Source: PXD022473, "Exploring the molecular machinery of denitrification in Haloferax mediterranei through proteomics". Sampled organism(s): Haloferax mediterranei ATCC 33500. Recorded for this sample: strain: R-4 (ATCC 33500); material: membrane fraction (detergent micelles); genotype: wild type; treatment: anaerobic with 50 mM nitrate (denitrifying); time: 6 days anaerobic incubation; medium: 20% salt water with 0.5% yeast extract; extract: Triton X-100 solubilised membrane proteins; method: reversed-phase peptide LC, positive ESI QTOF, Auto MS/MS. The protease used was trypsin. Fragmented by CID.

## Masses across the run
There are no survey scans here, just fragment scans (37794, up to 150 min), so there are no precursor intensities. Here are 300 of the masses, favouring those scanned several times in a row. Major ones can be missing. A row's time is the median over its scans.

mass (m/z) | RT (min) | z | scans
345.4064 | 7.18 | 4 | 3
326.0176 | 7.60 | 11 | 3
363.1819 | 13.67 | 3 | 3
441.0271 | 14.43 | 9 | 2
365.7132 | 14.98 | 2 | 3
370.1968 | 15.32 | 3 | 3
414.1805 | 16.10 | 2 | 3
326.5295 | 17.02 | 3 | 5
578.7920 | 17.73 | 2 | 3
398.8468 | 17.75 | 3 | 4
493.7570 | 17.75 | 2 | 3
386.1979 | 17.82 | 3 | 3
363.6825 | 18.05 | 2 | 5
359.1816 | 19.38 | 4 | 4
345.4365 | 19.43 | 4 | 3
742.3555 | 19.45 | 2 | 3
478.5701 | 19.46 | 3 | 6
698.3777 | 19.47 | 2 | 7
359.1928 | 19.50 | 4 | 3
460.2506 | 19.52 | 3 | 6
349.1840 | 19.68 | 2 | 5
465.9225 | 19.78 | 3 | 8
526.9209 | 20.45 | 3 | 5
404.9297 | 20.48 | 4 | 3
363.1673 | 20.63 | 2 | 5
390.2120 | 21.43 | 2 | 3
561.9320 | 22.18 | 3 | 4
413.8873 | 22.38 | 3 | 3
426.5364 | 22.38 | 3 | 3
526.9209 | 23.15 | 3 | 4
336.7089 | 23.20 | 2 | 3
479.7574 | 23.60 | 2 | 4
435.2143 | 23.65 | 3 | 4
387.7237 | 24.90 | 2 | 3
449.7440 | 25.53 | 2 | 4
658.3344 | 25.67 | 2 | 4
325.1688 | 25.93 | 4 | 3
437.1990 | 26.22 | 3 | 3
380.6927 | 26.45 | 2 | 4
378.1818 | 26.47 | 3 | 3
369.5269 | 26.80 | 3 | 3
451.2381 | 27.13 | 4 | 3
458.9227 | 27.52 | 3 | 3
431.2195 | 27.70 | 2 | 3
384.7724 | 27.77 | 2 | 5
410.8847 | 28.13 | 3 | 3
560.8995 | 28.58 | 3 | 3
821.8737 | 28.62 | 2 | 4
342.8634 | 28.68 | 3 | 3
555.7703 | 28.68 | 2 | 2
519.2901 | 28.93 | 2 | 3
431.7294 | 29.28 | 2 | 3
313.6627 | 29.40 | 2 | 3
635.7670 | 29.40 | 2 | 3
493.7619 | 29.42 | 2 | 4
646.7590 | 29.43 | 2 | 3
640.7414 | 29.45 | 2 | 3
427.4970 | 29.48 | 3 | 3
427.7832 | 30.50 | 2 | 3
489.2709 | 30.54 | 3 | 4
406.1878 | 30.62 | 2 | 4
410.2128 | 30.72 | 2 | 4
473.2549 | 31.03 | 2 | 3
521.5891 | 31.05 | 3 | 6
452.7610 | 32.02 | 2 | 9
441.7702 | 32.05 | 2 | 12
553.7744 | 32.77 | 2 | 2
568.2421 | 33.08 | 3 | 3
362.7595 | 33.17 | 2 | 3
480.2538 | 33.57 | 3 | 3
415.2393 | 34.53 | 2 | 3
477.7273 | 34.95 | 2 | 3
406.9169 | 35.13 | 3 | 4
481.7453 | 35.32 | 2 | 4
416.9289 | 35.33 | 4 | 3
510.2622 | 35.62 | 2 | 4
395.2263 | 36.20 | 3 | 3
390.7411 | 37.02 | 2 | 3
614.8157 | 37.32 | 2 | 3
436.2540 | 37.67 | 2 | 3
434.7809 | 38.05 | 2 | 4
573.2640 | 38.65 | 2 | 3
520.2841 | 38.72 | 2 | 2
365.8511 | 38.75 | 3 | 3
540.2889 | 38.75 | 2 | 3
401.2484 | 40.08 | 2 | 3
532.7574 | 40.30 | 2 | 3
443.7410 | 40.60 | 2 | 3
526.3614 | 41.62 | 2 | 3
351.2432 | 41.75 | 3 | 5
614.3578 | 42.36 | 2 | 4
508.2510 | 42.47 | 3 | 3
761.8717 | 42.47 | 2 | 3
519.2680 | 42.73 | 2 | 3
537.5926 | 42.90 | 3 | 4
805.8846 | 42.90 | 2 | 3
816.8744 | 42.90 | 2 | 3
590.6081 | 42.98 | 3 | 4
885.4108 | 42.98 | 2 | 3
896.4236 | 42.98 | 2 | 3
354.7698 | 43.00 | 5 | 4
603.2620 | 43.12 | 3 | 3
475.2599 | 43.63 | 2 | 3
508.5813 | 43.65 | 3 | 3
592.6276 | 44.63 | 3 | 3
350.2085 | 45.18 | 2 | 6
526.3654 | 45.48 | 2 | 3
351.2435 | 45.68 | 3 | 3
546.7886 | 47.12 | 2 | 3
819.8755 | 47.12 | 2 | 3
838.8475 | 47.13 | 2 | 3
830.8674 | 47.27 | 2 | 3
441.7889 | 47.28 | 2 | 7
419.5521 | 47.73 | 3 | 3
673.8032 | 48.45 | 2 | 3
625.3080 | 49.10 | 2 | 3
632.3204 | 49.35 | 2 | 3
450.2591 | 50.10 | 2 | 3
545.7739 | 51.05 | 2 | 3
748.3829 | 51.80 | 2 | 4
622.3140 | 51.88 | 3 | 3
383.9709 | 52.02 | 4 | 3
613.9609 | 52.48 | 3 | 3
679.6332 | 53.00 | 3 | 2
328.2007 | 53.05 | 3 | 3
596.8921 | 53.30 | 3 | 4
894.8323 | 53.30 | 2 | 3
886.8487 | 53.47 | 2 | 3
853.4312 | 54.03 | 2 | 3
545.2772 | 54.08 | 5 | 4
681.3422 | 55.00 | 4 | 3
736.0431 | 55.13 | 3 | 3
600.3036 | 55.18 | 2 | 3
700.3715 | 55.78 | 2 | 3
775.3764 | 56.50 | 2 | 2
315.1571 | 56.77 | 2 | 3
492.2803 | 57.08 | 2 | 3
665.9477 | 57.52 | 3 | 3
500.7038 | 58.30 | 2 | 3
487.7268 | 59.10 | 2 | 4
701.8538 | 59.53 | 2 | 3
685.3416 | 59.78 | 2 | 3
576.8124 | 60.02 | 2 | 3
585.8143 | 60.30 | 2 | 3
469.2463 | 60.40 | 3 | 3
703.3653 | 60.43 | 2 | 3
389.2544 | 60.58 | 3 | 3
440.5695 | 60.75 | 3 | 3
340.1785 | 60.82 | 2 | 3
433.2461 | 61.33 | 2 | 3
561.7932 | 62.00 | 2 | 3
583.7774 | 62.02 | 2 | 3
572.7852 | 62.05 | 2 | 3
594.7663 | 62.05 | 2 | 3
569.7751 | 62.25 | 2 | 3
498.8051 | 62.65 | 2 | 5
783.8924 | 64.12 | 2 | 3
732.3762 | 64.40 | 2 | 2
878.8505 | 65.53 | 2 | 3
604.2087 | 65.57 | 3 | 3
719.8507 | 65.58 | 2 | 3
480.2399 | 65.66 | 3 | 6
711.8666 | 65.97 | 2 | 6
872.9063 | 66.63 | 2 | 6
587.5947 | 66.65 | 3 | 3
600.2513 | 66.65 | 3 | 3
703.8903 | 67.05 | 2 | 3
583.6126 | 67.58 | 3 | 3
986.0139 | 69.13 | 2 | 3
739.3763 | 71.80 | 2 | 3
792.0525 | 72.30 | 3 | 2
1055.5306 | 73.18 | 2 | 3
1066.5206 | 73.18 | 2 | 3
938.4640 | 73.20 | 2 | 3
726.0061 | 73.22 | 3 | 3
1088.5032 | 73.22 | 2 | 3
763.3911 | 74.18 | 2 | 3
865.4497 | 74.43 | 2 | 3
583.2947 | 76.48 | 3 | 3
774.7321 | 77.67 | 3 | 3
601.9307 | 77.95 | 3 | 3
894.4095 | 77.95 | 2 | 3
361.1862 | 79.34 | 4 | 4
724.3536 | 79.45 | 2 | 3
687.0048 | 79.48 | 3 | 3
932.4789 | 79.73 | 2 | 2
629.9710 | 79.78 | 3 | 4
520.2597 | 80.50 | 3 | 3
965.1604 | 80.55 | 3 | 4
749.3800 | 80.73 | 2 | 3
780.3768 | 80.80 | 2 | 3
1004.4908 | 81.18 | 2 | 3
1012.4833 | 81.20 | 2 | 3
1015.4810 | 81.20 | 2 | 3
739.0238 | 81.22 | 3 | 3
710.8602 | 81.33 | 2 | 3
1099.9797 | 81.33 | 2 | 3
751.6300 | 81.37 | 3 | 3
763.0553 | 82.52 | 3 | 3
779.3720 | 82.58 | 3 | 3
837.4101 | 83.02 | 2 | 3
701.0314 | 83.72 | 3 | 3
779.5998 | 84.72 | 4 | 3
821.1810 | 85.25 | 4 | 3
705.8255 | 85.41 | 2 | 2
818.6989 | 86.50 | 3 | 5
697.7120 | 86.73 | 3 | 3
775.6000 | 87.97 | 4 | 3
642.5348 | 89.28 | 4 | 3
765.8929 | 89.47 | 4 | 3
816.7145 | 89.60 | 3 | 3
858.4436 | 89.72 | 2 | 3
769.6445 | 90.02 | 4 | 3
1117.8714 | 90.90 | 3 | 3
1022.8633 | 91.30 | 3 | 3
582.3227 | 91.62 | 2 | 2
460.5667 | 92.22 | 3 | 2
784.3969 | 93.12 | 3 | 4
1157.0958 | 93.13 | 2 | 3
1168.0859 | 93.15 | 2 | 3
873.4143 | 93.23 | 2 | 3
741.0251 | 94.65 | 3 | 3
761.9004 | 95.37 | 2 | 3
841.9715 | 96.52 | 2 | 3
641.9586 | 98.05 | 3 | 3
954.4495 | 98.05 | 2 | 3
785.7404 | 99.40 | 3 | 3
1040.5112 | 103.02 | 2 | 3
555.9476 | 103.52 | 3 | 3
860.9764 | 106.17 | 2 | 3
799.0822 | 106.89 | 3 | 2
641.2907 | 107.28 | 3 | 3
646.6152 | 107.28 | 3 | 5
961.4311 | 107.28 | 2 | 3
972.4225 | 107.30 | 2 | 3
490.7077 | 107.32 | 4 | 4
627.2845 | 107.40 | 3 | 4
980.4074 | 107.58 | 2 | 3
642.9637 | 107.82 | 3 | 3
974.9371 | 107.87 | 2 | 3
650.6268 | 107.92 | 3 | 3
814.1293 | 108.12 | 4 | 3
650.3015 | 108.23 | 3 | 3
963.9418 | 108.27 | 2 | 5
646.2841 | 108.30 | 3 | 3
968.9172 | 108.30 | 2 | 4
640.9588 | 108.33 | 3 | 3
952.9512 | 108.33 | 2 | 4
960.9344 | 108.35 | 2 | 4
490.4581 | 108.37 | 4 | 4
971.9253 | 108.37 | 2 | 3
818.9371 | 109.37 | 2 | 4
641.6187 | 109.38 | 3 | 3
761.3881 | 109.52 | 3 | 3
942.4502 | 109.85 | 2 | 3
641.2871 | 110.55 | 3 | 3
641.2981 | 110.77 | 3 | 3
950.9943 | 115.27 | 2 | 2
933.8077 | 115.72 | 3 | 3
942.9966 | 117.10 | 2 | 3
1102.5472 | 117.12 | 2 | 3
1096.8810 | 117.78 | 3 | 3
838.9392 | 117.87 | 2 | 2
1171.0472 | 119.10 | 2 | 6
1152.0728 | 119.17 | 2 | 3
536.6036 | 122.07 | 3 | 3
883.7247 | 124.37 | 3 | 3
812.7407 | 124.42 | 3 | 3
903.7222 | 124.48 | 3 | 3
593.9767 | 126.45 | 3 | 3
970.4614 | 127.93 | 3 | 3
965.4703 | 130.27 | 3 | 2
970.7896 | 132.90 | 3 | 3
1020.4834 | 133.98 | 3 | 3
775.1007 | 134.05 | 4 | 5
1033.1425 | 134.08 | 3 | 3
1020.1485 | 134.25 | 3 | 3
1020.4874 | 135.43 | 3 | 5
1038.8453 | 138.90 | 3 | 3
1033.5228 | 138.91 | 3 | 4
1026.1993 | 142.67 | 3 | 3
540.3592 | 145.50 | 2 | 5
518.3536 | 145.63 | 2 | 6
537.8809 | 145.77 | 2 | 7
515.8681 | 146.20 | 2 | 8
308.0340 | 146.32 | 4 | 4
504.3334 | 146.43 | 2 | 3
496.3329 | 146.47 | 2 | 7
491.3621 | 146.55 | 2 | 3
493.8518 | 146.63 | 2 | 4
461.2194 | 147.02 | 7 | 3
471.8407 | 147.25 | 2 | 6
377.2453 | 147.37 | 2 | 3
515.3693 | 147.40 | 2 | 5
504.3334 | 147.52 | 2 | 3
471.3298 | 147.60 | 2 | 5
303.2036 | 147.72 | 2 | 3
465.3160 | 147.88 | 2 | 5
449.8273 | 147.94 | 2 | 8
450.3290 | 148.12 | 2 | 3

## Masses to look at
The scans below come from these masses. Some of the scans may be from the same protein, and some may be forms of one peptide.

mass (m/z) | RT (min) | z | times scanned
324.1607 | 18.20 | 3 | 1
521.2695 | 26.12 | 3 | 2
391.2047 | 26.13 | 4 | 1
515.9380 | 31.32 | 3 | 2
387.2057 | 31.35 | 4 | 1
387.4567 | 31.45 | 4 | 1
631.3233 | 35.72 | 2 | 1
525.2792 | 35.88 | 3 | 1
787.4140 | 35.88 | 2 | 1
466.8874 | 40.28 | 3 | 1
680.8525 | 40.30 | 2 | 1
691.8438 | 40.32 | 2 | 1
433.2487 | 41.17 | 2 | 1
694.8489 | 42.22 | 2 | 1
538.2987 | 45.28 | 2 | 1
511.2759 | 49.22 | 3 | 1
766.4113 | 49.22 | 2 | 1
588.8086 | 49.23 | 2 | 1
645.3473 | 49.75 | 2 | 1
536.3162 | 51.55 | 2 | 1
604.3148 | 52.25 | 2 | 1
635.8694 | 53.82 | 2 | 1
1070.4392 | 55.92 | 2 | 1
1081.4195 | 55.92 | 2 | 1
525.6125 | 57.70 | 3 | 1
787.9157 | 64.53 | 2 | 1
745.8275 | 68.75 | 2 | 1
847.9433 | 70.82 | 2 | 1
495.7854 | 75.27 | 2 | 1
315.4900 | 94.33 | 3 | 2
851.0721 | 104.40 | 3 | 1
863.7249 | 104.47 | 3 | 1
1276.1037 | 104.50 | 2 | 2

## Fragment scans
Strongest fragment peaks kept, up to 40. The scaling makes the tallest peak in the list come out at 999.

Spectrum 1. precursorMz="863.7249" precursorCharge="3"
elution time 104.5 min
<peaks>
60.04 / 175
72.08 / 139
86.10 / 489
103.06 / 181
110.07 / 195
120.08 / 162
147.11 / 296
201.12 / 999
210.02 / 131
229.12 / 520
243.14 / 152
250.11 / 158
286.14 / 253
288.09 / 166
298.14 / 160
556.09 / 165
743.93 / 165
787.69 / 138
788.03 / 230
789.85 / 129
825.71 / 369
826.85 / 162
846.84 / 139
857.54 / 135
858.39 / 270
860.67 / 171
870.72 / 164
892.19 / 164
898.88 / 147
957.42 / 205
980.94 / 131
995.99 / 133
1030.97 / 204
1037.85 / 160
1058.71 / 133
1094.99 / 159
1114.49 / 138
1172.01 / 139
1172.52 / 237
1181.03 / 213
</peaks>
Suggested sequence: unknown

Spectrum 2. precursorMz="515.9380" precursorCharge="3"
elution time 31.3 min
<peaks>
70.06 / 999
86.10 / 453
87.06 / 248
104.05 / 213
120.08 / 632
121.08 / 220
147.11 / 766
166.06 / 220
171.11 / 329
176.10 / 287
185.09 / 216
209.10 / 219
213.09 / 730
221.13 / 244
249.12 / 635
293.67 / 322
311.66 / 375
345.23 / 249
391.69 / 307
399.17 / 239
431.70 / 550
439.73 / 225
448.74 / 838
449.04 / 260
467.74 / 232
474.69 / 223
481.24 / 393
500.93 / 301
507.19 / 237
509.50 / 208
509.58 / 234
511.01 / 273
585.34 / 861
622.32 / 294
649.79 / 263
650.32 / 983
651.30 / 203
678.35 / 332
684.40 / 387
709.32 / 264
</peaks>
Suggested sequence: AGRPMHPDVPGGNLK
Certainty: probable
Protein: Small ribosomal subunit protein eS6 (rps6E, I3R5R7)
Peaks accounted for: 147.11 y1; 585.34 y6; 684.40 y7; 448.74 y9²⁺; 650.32 b6; 431.70 b8²⁺; 481.24 b9²⁺; 622.32 y12-H2O²⁺; 185.09 int. PD-CO; 213.09 int. PD; 70.06 imm. P; 86.10 imm. L/I; 87.06 imm. N; 104.05 imm. M

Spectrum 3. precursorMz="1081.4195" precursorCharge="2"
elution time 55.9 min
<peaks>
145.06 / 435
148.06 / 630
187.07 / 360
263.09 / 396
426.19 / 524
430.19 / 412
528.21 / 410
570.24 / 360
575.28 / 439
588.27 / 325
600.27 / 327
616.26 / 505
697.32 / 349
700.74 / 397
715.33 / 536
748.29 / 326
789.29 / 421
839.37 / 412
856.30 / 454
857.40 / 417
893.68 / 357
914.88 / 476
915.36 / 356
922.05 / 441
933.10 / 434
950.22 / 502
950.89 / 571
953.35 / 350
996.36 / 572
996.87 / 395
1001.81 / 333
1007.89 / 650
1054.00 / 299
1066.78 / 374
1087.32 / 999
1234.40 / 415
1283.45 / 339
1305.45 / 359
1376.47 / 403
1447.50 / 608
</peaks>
Suggested sequence: VASGEGDVAAAFGEGDDEEADE plus a sodium ion in place of a proton (+21.982 Da), site not determined
Certainty: possible
Protein: Small ribosomal subunit protein eS6 (rps6E, I3R5R7), if the peptide is right
Peaks accounted for: 148.06 y1; 1087.32 y10; 1234.40 y11; 1305.45 y12; 1376.47 y13; 1447.50 y14; 616.26 b7; 715.33 b8; 857.40 b10; 426.19 b5-H2O; 697.32 b8-H2O; 588.27 a7

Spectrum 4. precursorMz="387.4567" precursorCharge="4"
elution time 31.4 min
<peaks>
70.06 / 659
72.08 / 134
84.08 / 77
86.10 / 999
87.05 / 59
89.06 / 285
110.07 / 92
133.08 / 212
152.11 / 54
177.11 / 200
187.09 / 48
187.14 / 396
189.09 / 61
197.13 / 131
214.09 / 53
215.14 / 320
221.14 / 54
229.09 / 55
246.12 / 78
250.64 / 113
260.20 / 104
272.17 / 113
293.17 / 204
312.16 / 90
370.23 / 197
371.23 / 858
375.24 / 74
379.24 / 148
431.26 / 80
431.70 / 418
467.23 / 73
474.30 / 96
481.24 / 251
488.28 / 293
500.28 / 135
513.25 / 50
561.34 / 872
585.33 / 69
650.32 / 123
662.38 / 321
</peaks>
Suggested sequence: AGRPMHPDVPGGNLK as its M+1 isotope
Certainty: confident
Protein: Small ribosomal subunit protein eS6 (rps6E, I3R5R7)
Peaks accounted for: 260.20 y2; 431.26 y4; 488.28 y5; 585.33 y6; 293.17 y6²⁺; 513.25 b5; 650.32 b6; 431.70 b8²⁺; 481.24 b9²⁺; 467.23 b14³⁺; 197.13 int. VP; 229.09 int. GGN; 70.06 imm. P; 72.08 imm. V; 84.08 imm. K-NH3; 86.10 imm. L/I; 110.07 imm. H

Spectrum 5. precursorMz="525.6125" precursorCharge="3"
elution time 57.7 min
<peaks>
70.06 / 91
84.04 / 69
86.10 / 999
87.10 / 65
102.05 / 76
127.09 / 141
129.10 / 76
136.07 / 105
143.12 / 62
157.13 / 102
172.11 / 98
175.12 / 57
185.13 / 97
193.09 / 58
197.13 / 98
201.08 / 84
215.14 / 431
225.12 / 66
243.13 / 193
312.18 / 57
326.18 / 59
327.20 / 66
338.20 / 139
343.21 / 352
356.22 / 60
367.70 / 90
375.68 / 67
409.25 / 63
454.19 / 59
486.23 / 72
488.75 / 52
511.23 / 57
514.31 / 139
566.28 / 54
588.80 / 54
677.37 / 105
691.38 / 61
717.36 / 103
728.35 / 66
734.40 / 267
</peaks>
Suggested sequence: EILAEDGIGYK(+43.01)PAR
Certainty: probable
Protein: Small ribosomal subunit protein eS6 (rps6E, I3R5R7)
Peaks accounted for: 175.12 y1; 343.21 y3; 172.11 y3²⁺; 514.31 y4; 677.37 y5; 734.40 y6; 367.70 y6²⁺; 243.13 b2; 356.22 b3; 728.35 b7; 326.18 y3-NH3; 717.36 y6-NH3; 566.28 y10-NH3²⁺; 225.12 b2-H2O; 338.20 b3-H2O; 409.25 b4-H2O; 102.05 a1; 215.14 a2; 157.13 int. LA-CO; 185.13 int. LA; 70.06 imm. P; 86.10 imm. L/I; 136.07 imm. Y

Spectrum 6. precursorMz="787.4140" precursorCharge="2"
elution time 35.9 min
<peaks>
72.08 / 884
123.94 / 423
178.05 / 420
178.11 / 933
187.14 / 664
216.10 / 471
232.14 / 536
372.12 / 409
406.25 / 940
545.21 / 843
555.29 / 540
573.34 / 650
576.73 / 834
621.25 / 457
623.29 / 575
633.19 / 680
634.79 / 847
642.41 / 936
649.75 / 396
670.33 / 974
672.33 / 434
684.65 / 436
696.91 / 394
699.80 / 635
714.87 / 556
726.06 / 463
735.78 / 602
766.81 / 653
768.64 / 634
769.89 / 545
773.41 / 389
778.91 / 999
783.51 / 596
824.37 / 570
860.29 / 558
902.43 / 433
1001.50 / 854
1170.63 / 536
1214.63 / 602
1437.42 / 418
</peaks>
Suggested sequence: GREISEETVQINAK
Certainty: possible
Protein: Small ribosomal subunit protein eS6 (rps6E, I3R5R7), if the peptide is right
Peaks accounted for: 573.34 y5; 672.33 b6; 902.43 b8; 1001.50 b9; 1214.63 y11-NH3; 670.33 b12-NH3²⁺; 778.91 parent-NH3²⁺; 72.08 imm. V

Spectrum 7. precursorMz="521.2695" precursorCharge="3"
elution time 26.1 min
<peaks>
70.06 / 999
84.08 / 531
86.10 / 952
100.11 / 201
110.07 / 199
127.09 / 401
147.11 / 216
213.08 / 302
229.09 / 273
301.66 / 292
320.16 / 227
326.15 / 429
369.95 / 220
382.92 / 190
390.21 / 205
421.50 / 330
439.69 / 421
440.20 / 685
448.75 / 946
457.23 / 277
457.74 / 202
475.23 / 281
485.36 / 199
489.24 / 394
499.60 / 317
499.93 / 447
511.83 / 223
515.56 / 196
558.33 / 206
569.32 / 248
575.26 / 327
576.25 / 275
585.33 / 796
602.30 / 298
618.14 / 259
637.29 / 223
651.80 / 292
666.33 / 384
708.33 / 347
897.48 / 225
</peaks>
Against scan 2, the neutral mass is about 15.99 Da heavier. Shared peaks include that scan's y1, y6 and y9²⁺. Moved by the same mass, divided by the ion's charge: that scan's b6 to 666.33, b8²⁺ to 439.69, b9²⁺ to 489.24.
Suggested sequence: AGRPM(+15.99)HPDVPGGNLK
Certainty: probable
Protein: Small ribosomal subunit protein eS6 (rps6E, I3R5R7)
Peaks accounted for: 147.11 y1; 585.33 y6; 448.75 y9²⁺; 666.33 b6; 439.69 b8²⁺; 489.24 b9²⁺; 651.80 b13²⁺; 708.33 b14²⁺; 213.08 int. PD; 229.09 int. GGN; 326.15 int. PGGN; 70.06 imm. P; 86.10 imm. L/I; 110.07 imm. H

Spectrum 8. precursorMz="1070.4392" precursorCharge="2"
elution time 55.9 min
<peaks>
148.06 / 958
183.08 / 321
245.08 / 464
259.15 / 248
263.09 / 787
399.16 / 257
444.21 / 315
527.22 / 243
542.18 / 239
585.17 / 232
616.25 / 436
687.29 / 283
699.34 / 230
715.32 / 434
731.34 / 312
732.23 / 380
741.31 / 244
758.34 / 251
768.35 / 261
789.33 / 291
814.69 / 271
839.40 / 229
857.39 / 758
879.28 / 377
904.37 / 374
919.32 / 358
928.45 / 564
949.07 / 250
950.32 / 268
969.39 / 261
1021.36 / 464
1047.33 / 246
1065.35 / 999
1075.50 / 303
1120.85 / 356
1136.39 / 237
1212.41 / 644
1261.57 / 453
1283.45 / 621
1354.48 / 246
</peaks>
Suggested sequence: VASGEGDVAAAFGEGDDEEADE
Certainty: probable
Protein: Small ribosomal subunit protein eS6 (rps6E, I3R5R7)
Peaks accounted for: 148.06 y1; 263.09 y2; 879.28 y8; 1065.35 y10; 1212.41 y11; 1283.45 y12; 1354.48 y13; 444.21 b5; 616.25 b7; 715.32 b8; 857.39 b10; 928.45 b11; 1075.50 b12; 1261.57 b14; 245.08 y2-H2O; 1047.33 y10-H2O; 768.35 b9-H2O; 839.40 b10-H2O

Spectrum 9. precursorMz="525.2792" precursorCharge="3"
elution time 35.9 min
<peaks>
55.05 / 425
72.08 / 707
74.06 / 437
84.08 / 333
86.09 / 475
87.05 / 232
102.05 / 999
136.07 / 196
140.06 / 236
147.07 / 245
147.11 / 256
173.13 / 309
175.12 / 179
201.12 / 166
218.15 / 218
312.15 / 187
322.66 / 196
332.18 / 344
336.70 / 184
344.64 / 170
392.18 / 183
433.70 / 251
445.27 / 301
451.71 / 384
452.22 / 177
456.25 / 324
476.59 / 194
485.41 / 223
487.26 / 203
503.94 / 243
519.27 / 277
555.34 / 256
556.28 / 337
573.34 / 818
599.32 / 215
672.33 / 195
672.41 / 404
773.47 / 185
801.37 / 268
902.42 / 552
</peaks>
Suggested sequence: GREISEETVQINAK
Certainty: confident
Protein: Small ribosomal subunit protein eS6 (rps6E, I3R5R7)
Peaks accounted for: 147.11 y1; 74.06 y1²⁺; 218.15 y2; 445.27 y4; 573.34 y5; 672.41 y6; 336.70 y6²⁺; 773.47 y7; 456.25 b4; 672.33 b6; 801.37 b7; 902.42 b8; 451.71 b8²⁺; 201.12 y2-NH3; 392.18 b7-H2O²⁺; 556.28 b10-H2O²⁺; 519.27 parent-H2O³⁺; 72.08 imm. V; 84.08 imm. K-NH3; 86.09 imm. L/I; 102.05 imm. E

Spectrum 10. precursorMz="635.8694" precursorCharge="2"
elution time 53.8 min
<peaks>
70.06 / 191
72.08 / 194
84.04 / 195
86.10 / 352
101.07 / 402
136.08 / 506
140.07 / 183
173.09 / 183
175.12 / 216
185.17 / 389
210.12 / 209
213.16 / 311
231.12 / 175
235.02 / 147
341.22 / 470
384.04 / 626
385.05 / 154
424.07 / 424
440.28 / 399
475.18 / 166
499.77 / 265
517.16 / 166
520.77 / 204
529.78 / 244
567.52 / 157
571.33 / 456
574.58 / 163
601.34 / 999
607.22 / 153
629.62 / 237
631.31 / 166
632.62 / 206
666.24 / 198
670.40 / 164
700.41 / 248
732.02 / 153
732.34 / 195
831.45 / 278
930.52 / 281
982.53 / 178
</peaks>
Suggested sequence: LVQVMVPTGK(+43.01)R
Certainty: probable
Protein: TIGR00341 family protein (HFX_2020, I3R652)
Peaks accounted for: 175.12 y1; 601.34 y5; 700.41 y6; 831.45 y7; 930.52 y8; 529.78 y9²⁺; 213.16 b2; 341.22 b3; 440.28 b4; 571.33 b5; 670.40 b6; 185.17 a2; 231.12 int. VM; 70.06 imm. P; 72.08 imm. V; 86.10 imm. L/I; 101.07 imm. Q

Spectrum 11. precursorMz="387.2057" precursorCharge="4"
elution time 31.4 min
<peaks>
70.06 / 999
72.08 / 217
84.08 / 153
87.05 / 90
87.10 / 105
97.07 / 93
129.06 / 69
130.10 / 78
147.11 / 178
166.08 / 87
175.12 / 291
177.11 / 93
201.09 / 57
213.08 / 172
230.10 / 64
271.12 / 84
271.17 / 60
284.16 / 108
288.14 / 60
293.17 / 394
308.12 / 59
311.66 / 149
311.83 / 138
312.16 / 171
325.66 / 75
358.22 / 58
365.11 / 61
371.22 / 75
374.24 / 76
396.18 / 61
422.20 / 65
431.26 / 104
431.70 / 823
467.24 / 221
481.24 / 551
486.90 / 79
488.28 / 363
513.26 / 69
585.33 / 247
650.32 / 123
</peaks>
Same neutral mass as scan 2, in a different charge state and at about the same time. The peaks in common include that scan's b6, b8²⁺, b9²⁺, y1 and y6.
Suggested sequence: AGRPMHPDVPGGNLK
Certainty: confident
Protein: Small ribosomal subunit protein eS6 (rps6E, I3R5R7)
Peaks accounted for: 147.11 y1; 374.24 y3; 431.26 y4; 488.28 y5; 585.33 y6; 293.17 y6²⁺; 129.06 b2; 513.26 b5; 650.32 b6; 325.66 b6²⁺; 431.70 b8²⁺; 288.14 b8³⁺; 481.24 b9²⁺; 467.24 b14³⁺; 312.16 int. PDV; 70.06 imm. P; 72.08 imm. V; 87.05 imm. N

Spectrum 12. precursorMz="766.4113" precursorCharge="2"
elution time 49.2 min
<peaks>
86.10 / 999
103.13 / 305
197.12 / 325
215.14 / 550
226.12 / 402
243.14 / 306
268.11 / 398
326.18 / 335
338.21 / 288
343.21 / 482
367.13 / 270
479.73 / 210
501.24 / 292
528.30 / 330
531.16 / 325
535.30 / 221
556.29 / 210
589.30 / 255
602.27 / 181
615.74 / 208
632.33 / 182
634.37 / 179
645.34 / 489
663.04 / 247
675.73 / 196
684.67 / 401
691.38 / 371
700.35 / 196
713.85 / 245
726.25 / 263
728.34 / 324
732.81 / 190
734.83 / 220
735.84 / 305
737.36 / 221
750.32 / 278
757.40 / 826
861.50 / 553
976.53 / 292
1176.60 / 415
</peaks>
Against scan 5, the neutral mass is about 43.01 Da lighter. Recurring here: scan 5's b2, b7 and y3. Moved by the same mass: scan 5's y5 to 634.37, y6 to 691.38.
Suggested sequence: EILAEDGIGYKPAR
Certainty: confident
Protein: Small ribosomal subunit protein eS6 (rps6E, I3R5R7)
Peaks accounted for: 343.21 y3; 634.37 y5; 691.38 y6; 861.50 y8; 976.53 y9; 1176.60 y11; 645.34 y12²⁺; 243.14 b2; 556.29 b5; 728.34 b7; 326.18 y3-NH3; 338.21 b3-H2O; 215.14 a2; 528.30 a5; 700.35 a7; 757.40 parent-H2O²⁺; 86.10 imm. L/I

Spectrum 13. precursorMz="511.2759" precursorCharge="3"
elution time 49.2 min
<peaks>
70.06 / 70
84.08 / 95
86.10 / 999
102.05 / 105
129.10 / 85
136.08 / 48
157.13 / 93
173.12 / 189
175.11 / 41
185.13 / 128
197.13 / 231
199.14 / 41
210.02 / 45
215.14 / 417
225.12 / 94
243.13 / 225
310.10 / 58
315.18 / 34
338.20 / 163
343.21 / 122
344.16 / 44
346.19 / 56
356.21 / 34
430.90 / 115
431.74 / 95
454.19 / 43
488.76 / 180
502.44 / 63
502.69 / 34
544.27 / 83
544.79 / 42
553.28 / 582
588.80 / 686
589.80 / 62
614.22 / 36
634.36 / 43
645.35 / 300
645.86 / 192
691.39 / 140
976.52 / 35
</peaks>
Same neutral mass as scan 12, at another charge and at about the same time. The peaks in common include scan 12's b2, y5, y6, y9 and y12²⁺.
Suggested sequence: EILAEDGIGYKPAR
Certainty: confident
Protein: Small ribosomal subunit protein eS6 (rps6E, I3R5R7)
Peaks accounted for: 634.36 y5; 691.39 y6; 346.19 y6²⁺; 976.52 y9; 488.76 y9²⁺; 553.28 y10²⁺; 588.80 y11²⁺; 645.35 y12²⁺; 243.13 b2; 225.12 b2-H2O; 338.20 b3-H2O; 102.05 a1; 215.14 a2; 157.13 int. LA-CO; 185.13 int. LA; 70.06 imm. P; 84.08 imm. K-NH3; 86.10 imm. L/I; 136.08 imm. Y

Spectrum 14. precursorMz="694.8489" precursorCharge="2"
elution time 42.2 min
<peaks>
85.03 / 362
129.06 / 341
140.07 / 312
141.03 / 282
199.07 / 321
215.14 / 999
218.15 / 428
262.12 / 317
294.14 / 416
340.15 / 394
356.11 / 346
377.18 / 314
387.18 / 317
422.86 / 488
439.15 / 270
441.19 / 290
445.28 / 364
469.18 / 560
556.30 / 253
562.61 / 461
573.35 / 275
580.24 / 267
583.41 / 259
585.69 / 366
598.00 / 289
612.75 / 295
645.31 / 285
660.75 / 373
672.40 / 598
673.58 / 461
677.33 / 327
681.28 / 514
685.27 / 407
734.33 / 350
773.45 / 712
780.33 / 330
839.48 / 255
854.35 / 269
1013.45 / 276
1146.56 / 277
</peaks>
Against scan 9, the neutral mass is about 185.13 Da lighter. Recurring here: scan 9's y2, y4, y5, y6 and y7.
Suggested sequence: EIS(+27.99)EETVQINAK
Certainty: likely
Could also be: (+27.99)-EISEETVQINAK (unlikely)
Too few site-determining ions to place the modification firmly.
Protein: Small ribosomal subunit protein eS6 (rps6E, I3R5R7)
Fragments explained for the first candidate: 218.15 y2; 445.28 y4; 573.35 y5; 672.40 y6; 773.45 y7; 1146.56 y10; 556.30 y5-NH3; 340.15 b3-H2O; 215.14 a2

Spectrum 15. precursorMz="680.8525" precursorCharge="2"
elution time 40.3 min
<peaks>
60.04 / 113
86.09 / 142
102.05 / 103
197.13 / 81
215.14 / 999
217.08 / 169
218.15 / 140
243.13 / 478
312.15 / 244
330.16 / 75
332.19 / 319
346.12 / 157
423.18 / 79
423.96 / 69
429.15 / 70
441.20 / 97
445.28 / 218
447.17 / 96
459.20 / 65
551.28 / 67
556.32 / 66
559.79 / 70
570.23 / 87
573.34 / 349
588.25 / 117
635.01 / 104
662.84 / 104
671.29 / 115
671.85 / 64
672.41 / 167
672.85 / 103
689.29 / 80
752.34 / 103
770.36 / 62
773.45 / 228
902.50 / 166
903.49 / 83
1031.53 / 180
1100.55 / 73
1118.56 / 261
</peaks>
Against scan 9, this peptide measures about 213.13 Da lighter. Recurring here: scan 9's y2, y4, y5, y6 and y7. Shifted by that mass: that scan's b4 to 243.13 (b2 here), b6 to 459.20 (b4 here), b7 to 588.25 (b5 here), b8 to 689.29 (b6 here).
Suggested sequence: EISEETVQINAK
Certainty: confident
Protein: Small ribosomal subunit protein eS6 (rps6E, I3R5R7)
Peaks accounted for: 218.15 y2; 332.19 y3; 445.28 y4; 573.34 y5; 672.41 y6; 773.45 y7; 902.50 y8; 1031.53 y9; 1118.56 y10; 559.79 y10²⁺; 243.13 b2; 330.16 b3; 459.20 b4; 588.25 b5; 689.29 b6; 556.32 y5-NH3; 1100.55 y10-H2O; 551.28 y10-NH3²⁺; 312.15 b3-H2O; 441.20 b4-H2O; 570.23 b5-H2O; 671.29 b6-H2O; 770.36 b7-H2O; 102.05 a1; 215.14 a2; 671.85 parent-H2O²⁺; 217.08 int. SE; 346.12 int. SEE; 447.17 int. SEET; 60.04 imm. S; 86.09 imm. L/I

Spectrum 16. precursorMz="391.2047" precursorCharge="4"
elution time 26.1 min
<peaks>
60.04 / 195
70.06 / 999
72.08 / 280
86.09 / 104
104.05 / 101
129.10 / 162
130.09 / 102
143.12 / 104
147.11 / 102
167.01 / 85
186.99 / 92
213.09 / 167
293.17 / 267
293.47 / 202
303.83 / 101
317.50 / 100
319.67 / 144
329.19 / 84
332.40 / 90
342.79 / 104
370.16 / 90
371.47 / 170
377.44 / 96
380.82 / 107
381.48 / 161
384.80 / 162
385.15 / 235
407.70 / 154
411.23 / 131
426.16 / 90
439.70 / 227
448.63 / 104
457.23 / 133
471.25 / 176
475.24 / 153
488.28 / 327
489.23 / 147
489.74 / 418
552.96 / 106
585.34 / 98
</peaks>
The same neutral mass as scan 7, in a different charge state and at about the same time. Shared peaks include scan 7's b8²⁺, b9²⁺, y1 and y6.
Suggested sequence: AGRPM(+15.99)HPDVPGGNLK
Certainty: probable
Protein: Small ribosomal subunit protein eS6 (rps6E, I3R5R7)
Peaks accounted for: 147.11 y1; 488.28 y5; 585.34 y6; 293.17 y6²⁺; 439.70 b8²⁺; 293.47 b8³⁺; 489.23 b9²⁺; 130.09 y1-NH3; 471.25 y5-NH3; 213.09 int. PD; 70.06 imm. P; 72.08 imm. V; 104.05 imm. M

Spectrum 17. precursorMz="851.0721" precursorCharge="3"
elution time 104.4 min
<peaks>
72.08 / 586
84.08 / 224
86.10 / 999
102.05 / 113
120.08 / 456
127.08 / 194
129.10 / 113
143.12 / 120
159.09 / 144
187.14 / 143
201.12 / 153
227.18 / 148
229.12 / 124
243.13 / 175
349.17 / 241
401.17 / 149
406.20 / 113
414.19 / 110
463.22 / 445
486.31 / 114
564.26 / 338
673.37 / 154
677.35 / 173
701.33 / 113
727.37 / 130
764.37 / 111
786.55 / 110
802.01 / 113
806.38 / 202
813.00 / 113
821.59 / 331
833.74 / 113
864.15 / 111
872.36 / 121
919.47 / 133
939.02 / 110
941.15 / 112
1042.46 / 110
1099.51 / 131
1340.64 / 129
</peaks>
Suggested sequence: DLGDEVDGAAVGIDGFTLELTGGSDK
Certainty: probable
Protein: Small ribosomal subunit protein eS6 (rps6E, I3R5R7)
Peaks accounted for: 349.17 y3; 406.20 y4; 463.22 y5; 564.26 y6; 677.35 y7; 806.38 y8; 919.47 y9; 229.12 b2; 401.17 b4; 872.36 b9; 1042.46 b11; 1099.51 b12; 129.10 y1-H2O; 201.12 a2; 243.13 int. LE; 72.08 imm. V; 84.08 imm. K-NH3; 86.10 imm. L/I; 102.05 imm. E; 120.08 imm. F

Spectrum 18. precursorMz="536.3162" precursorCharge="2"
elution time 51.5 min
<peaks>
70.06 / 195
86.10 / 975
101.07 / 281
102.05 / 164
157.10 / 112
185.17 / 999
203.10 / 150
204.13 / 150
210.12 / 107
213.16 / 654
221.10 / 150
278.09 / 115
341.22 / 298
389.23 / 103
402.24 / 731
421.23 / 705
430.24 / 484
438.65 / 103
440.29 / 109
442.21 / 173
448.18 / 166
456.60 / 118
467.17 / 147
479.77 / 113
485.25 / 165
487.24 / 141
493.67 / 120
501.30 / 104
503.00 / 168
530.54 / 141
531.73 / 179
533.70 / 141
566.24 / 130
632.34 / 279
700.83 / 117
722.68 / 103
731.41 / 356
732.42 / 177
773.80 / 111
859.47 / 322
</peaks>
Relative to scan 10, this peptide measures about 199.11 Da lighter. The peaks in common include scan 10's b2, b3 and b4. Moved by the same mass: that scan's y5 to 402.24 (y4 here), y6 to 501.30 (y5 here), y7 to 632.34 (y6 here), y8 to 731.41 (y7 here).
Suggested sequence: LVQVMVPTGK
Certainty: confident
Protein: TIGR00341 family protein (HFX_2020, I3R652)
Peaks accounted for: 204.13 y2; 402.24 y4; 501.30 y5; 632.34 y6; 731.41 y7; 859.47 y8; 430.24 y8²⁺; 479.77 y9²⁺; 213.16 b2; 341.22 b3; 440.29 b4; 421.23 y8-H2O²⁺; 185.17 a2; 70.06 imm. P; 86.10 imm. L/I; 101.07 imm. Q

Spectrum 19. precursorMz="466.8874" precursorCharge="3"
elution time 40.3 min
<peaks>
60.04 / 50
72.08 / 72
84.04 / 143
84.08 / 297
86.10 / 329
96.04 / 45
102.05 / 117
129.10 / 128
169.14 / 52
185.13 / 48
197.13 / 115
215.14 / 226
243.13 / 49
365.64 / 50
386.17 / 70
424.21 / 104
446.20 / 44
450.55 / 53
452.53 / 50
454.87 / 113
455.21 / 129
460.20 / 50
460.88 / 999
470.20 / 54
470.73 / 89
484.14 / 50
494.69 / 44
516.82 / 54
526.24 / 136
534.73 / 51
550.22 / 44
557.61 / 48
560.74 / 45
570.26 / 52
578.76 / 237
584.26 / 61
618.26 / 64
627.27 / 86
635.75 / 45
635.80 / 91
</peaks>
Suggested sequence: no confident match

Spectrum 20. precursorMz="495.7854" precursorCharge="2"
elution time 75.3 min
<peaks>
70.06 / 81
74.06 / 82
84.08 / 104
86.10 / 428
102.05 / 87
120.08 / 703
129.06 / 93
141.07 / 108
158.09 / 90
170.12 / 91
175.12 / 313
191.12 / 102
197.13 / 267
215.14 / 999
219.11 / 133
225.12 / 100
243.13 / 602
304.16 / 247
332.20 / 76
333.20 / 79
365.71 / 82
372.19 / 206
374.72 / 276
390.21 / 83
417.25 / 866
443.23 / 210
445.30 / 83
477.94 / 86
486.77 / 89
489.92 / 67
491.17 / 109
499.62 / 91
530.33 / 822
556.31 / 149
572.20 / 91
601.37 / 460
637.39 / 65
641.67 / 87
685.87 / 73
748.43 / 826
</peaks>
Suggested sequence: EIFAILER
Certainty: confident
Protein: DUF7319 domain-containing protein (HFX_0815, I3R2S7)
Peaks accounted for: 175.12 y1; 304.16 y2; 417.25 y3; 530.33 y4; 601.37 y5; 748.43 y6; 374.72 y6²⁺; 243.13 b2; 390.21 b3; 158.09 y1-NH3; 365.71 y6-H2O²⁺; 225.12 b2-H2O; 372.19 b3-H2O; 443.23 b4-H2O; 556.31 b5-H2O; 102.05 a1; 215.14 a2; 486.77 parent-H2O²⁺; 219.11 int. FA; 332.20 int. IFA; 86.10 imm. L/I; 120.08 imm. F

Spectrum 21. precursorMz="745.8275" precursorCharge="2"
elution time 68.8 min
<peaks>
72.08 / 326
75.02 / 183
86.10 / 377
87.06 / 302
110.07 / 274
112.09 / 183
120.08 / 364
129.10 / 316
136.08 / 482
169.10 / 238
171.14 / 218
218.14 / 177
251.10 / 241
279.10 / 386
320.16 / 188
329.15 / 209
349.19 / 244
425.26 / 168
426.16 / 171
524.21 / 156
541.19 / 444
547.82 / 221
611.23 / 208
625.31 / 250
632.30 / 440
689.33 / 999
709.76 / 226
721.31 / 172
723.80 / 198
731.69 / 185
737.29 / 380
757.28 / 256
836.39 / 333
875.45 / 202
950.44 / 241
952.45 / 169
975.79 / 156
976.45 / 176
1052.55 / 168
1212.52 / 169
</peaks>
Suggested sequence: YDFDNFGPADMAK
Certainty: probable
Protein: DUF7319 domain-containing protein (HFX_0815, I3R2S7)
Peaks accounted for: 349.19 y3; 632.30 y6; 689.33 y7; 836.39 y8; 950.44 y9; 1212.52 y11; 279.10 b2; 426.16 b3; 541.19 b4; 129.10 y1-H2O; 251.10 a2; 737.29 parent-NH3²⁺; 169.10 int. PA; 524.21 int. FDNF; 87.06 imm. N; 120.08 imm. F; 136.08 imm. Y

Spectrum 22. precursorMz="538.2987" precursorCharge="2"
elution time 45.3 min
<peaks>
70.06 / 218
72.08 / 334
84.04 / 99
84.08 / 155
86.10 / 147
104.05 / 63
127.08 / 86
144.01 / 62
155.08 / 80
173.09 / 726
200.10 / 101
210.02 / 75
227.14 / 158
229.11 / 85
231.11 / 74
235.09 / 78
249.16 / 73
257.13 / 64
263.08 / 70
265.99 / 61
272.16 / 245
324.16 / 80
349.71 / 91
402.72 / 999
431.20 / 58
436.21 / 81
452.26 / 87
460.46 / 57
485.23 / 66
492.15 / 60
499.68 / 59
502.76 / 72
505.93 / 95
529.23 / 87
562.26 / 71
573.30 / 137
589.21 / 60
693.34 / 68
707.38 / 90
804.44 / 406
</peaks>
Suggested sequence: TAVPGLYAAGR
Certainty: probable
Protein: NAD(P)/FAD-dependent oxidoreductase (trxB, I3R3G7)
Peaks accounted for: 707.38 y7; 804.44 y8; 402.72 y8²⁺; 452.26 y9²⁺; 173.09 b2; 272.16 b3; 155.08 b2-H2O; 200.10 int. AAG; 573.30 int. PGLYAA; 70.06 imm. P; 72.08 imm. V; 86.10 imm. L/I

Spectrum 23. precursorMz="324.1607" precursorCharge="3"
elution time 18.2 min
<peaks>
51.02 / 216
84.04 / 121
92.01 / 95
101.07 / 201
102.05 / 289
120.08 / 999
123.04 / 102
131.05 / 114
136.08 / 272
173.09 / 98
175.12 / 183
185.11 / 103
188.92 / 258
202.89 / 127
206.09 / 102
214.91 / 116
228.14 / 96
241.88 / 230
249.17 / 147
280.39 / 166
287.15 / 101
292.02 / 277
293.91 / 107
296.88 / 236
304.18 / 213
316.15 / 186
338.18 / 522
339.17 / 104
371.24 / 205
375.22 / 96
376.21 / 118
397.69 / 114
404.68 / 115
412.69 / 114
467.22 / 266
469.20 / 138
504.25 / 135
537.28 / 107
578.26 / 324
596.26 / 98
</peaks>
Suggested sequence: FRAEEYR
Certainty: probable
Protein: DUF7319 domain-containing protein (HFX_0815, I3R2S7)
Peaks accounted for: 175.12 y1; 338.18 y2; 467.22 y3; 596.26 y4; 304.18 b2; 375.22 b3; 504.25 b4; 578.26 y4-H2O; 287.15 b2-NH3; 228.14 int. RA; 84.04 imm. E-H2O; 102.05 imm. E; 120.08 imm. F; 136.08 imm. Y

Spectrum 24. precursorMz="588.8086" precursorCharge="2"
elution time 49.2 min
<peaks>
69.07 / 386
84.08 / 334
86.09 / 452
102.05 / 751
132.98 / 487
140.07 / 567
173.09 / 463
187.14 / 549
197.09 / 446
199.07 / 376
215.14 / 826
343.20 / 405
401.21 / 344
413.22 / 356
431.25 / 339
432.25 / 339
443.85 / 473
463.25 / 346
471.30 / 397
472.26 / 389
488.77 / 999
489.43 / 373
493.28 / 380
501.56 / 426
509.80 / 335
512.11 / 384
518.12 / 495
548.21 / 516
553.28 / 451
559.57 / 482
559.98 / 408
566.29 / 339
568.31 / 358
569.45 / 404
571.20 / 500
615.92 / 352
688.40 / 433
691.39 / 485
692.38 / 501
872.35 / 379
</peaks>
Relative to scan 13, this peptide measures about 355.20 Da lighter. Shared peaks include scan 13's y6, y9²⁺ and y10²⁺.
Suggested sequence: AEDGIGYKPAR
Certainty: confident
Protein: Small ribosomal subunit protein eS6 (rps6E, I3R5R7)
Peaks accounted for: 343.20 y3; 471.30 y4; 691.39 y6; 431.25 y8²⁺; 488.77 y9²⁺; 553.28 y10²⁺; 173.09 a2; 84.08 imm. K-NH3; 86.09 imm. L/I; 102.05 imm. E

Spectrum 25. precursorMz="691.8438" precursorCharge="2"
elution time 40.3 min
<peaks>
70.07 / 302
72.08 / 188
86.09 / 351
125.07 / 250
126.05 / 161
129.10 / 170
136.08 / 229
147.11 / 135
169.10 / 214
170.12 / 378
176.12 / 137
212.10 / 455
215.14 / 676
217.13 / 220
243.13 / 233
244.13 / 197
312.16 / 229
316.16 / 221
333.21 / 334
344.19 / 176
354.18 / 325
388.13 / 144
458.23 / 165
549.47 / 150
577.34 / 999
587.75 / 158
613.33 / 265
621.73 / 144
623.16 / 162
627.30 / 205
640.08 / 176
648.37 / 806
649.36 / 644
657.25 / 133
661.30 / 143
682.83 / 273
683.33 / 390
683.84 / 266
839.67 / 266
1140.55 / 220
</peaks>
Suggested sequence: unassigned

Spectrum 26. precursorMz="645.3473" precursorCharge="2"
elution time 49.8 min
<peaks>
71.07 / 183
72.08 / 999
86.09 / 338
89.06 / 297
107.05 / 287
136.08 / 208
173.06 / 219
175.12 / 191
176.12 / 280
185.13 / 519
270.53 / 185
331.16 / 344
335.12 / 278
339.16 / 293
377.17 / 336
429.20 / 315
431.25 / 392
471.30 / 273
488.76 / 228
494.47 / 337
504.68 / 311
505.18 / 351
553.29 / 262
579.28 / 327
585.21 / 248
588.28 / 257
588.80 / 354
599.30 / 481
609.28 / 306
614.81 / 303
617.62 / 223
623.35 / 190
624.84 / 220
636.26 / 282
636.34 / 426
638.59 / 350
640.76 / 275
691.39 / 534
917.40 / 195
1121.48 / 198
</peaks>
Against scan 24, the neutral mass is about 113.08 Da heavier. Shared peaks include that scan's y4, y6, y8²⁺, y9²⁺ and y10²⁺.
Suggested sequence: LAEDGIGYKPAR
Certainty: confident
Protein: Small ribosomal subunit protein eS6 (rps6E, I3R5R7)
Peaks accounted for: 175.12 y1; 471.30 y4; 691.39 y6; 431.25 y8²⁺; 488.76 y9²⁺; 553.29 y10²⁺; 588.80 y11²⁺; 185.13 b2; 429.20 b4; 599.30 b6; 636.34 parent-H2O²⁺; 86.09 imm. L/I; 136.08 imm. Y

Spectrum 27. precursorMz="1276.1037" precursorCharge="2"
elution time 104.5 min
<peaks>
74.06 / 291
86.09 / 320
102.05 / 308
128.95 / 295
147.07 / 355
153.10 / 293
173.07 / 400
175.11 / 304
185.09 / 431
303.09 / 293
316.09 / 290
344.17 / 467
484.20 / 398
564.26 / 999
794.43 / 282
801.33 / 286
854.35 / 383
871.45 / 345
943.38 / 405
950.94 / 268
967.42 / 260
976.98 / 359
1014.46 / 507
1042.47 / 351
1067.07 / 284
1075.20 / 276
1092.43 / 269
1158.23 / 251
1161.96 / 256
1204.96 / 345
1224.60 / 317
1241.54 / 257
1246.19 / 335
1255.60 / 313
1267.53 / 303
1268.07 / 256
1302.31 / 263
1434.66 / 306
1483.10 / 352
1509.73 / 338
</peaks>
Suggested sequence: DLGDEVDGAAVGIDGFTLELTGGSDK
Certainty: possible
Protein: Small ribosomal subunit protein eS6 (rps6E, I3R5R7), if the peptide is right
Peaks accounted for: 564.26 y6; 1224.60 y12; 1509.73 y15; 1042.47 b11; 854.35 b9-H2O; 74.06 imm. T; 86.09 imm. L/I; 102.05 imm. E

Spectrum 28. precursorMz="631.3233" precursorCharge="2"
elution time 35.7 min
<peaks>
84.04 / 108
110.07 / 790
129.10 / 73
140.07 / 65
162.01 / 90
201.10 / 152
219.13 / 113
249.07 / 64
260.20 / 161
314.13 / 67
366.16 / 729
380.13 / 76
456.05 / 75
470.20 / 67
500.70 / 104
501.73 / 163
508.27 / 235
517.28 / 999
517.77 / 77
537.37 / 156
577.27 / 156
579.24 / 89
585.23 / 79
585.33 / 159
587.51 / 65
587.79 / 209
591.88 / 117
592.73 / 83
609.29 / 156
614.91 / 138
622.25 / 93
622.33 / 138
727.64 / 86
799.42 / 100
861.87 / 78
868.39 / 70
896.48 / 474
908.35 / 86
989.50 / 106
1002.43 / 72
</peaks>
Suggested sequence: PMHPDVPGGNLK
Certainty: likely
Protein: Small ribosomal subunit protein eS6 (rps6E, I3R5R7), if the peptide is right
Peaks accounted for: 260.20 y2; 585.33 y6; 799.42 y8; 896.48 y9; 517.28 y10²⁺; 366.16 b3; 1002.43 b10; 501.73 b10²⁺; 508.27 y10-H2O²⁺; 201.10 a2; 622.33 parent-H2O²⁺; 110.07 imm. H

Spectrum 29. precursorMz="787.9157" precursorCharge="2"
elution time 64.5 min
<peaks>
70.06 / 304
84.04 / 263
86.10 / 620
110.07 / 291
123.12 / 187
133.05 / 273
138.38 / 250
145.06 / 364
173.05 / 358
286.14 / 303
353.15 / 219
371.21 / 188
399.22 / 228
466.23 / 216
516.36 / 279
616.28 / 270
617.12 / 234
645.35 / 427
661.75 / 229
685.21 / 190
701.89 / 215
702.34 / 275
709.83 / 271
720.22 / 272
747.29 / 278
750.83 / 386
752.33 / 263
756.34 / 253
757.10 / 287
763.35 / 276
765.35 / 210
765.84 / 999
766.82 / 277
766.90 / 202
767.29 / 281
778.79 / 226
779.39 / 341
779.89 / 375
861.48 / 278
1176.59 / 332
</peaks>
Suggested sequence: no reliable match

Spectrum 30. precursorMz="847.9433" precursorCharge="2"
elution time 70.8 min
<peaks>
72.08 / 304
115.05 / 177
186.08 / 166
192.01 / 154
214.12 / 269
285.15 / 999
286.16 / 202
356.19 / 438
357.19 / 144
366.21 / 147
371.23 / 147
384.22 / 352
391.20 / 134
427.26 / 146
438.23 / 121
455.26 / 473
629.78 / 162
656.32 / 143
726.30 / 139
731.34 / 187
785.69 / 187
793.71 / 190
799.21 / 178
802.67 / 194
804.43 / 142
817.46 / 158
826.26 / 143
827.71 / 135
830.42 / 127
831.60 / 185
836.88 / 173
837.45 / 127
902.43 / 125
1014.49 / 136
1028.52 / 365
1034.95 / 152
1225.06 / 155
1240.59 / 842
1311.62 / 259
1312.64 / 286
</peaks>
Suggested sequence: VNAVAPDPLSPWGTDR
Certainty: probable
Protein: TIGR00341 family protein (HFX_2020, I3R652)
Peaks accounted for: 391.20 y3; 731.34 y6; 1028.52 y9; 1240.59 y11; 1311.62 y12; 656.32 y12²⁺; 214.12 b2; 285.15 b3; 384.22 b4; 455.26 b5; 366.21 b4-H2O; 438.23 b5-NH3; 356.19 int. NAVA; 72.08 imm. V

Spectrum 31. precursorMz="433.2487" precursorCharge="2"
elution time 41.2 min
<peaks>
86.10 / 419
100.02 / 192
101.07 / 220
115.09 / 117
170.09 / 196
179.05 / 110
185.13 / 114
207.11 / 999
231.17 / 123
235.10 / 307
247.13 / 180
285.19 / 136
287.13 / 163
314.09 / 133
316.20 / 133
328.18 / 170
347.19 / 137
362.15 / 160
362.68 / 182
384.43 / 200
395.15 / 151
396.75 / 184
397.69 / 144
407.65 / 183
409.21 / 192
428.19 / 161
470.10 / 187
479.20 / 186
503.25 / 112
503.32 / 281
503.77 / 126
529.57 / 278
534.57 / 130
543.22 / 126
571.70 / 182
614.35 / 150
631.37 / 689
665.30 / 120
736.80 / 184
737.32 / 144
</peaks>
Suggested sequence: SFQSLVGK
Certainty: likely
Protein: Gluconate permease (gntP, I3R6S6), if the peptide is right
Peaks accounted for: 503.32 y5; 631.37 y6; 316.20 y6²⁺; 235.10 b2; 614.35 y6-NH3; 207.11 a2; 86.10 imm. L/I

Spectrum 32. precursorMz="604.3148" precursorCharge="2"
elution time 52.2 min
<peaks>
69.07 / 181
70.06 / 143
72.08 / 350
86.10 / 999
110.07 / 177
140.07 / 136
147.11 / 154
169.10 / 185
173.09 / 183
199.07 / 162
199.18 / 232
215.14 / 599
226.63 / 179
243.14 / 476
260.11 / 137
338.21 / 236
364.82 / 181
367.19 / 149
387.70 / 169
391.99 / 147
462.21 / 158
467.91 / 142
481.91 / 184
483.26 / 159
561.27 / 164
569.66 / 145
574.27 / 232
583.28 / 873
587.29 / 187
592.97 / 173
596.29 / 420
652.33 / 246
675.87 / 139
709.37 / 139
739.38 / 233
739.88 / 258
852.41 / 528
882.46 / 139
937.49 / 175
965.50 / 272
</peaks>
Compared with scan 13, this peptide measures about 324.19 Da lighter. The peaks in common include that scan's b2. Moved by the same mass, divided by the ion's charge: that scan's y6 to 367.19 (y3 here), y9 to 652.33 (y6 here), y12²⁺ to 483.26 (y9²⁺ here).
Suggested sequence: EILAEDGIGYK
Certainty: confident
Protein: Small ribosomal subunit protein eS6 (rps6E, I3R5R7)
Peaks accounted for: 147.11 y1; 367.19 y3; 652.33 y6; 852.41 y8; 965.50 y9; 483.26 y9²⁺; 243.14 b2; 338.21 b3-H2O; 215.14 a2; 86.10 imm. L/I

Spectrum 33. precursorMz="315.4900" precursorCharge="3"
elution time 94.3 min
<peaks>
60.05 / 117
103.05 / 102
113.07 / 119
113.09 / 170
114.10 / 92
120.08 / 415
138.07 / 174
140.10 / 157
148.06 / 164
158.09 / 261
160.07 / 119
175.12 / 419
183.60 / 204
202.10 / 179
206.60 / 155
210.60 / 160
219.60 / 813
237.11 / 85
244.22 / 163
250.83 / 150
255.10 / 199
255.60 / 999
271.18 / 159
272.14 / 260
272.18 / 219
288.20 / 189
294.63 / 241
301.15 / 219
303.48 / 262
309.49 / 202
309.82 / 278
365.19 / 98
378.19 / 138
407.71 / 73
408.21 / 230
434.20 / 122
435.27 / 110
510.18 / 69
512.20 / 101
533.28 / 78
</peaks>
Suggested sequence: none found

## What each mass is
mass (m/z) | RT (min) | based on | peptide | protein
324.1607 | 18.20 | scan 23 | FRAEEYR | DUF7319 domain-containing protein (I3R2S7)
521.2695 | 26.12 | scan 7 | AGRPM(+15.99)HPDVPGGNLK | rps6E
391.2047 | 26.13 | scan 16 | AGRPM(+15.99)HPDVPGGNLK | rps6E
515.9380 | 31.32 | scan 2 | AGRPMHPDVPGGNLK | rps6E
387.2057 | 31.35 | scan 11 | AGRPMHPDVPGGNLK | rps6E
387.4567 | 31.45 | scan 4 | AGRPMHPDVPGGNLK as its M+1 isotope | rps6E
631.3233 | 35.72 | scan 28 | PMHPDVPGGNLK (uncertain) | rps6E, if the peptide is right
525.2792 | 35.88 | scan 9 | GREISEETVQINAK | rps6E
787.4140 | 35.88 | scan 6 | GREISEETVQINAK (uncertain) | rps6E, if the peptide is right
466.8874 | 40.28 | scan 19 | no label | -
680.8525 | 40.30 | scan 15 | EISEETVQINAK | rps6E
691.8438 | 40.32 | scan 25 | no label | -
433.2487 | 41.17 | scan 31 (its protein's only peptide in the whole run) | SFQSLVGK (uncertain) | gntP, if the peptide is right (rests on one peptide)
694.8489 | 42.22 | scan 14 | EIS(+27.99)EETVQINAK (site uncertain) | rps6E
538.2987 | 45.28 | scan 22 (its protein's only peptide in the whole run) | TAVPGLYAAGR | trxB (rests on one peptide)
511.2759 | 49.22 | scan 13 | EILAEDGIGYKPAR | rps6E
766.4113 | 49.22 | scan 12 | EILAEDGIGYKPAR | rps6E
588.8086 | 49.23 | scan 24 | AEDGIGYKPAR | rps6E
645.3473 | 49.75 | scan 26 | LAEDGIGYKPAR | rps6E
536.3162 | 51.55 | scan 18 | LVQVMVPTGK | TIGR00341 family protein (I3R652)
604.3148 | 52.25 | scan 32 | EILAEDGIGYK | rps6E
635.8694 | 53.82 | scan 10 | LVQVMVPTGK(+43.01)R | TIGR00341 family protein (I3R652)
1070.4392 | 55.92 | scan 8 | VASGEGDVAAAFGEGDDEEADE | rps6E
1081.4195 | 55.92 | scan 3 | VASGEGDVAAAFGEGDDEEADE + a sodium ion in place of a proton (+21.982 Da) (site open) (only a guess) | rps6E, if the peptide is right
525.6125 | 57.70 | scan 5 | EILAEDGIGYK(+43.01)PAR | rps6E
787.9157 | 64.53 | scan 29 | no label | -
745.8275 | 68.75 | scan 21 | YDFDNFGPADMAK | DUF7319 domain-containing protein (I3R2S7)
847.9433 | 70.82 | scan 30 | VNAVAPDPLSPWGTDR | TIGR00341 family protein (I3R652)
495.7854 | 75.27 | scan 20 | EIFAILER | DUF7319 domain-containing protein (I3R2S7)
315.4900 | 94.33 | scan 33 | no label | -
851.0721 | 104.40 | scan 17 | DLGDEVDGAAVGIDGFTLELTGGSDK | rps6E
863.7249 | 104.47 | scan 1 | no label | -
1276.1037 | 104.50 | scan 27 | DLGDEVDGAAVGIDGFTLELTGGSDK (uncertain) | rps6E, if the peptide is right

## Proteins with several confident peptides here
- Scans 2, 4, 5, 7, 8, 9, 11, 12, 13, 14, 15, 16, 17, 24, 26 and 32: 9 peptides of Small ribosomal subunit protein eS6 (rps6E, I3R5R7). These scans cover residues 33-87 and 98-133 of its 133 residues. Scans 3, 6, 27 and 28 may belong here too.
- Scans 10, 18 and 30: 3 peptides of TIGR00341 family protein (HFX_2020, I3R652). These scans cover residues 3-13 and 407-422 of its 434 residues.
- Scans 20, 21 and 23: 3 peptides of DUF7319 domain-containing protein (HFX_0815, I3R2S7). These scans cover residues 39-51, 88-95 and 228-234 of its 276 residues.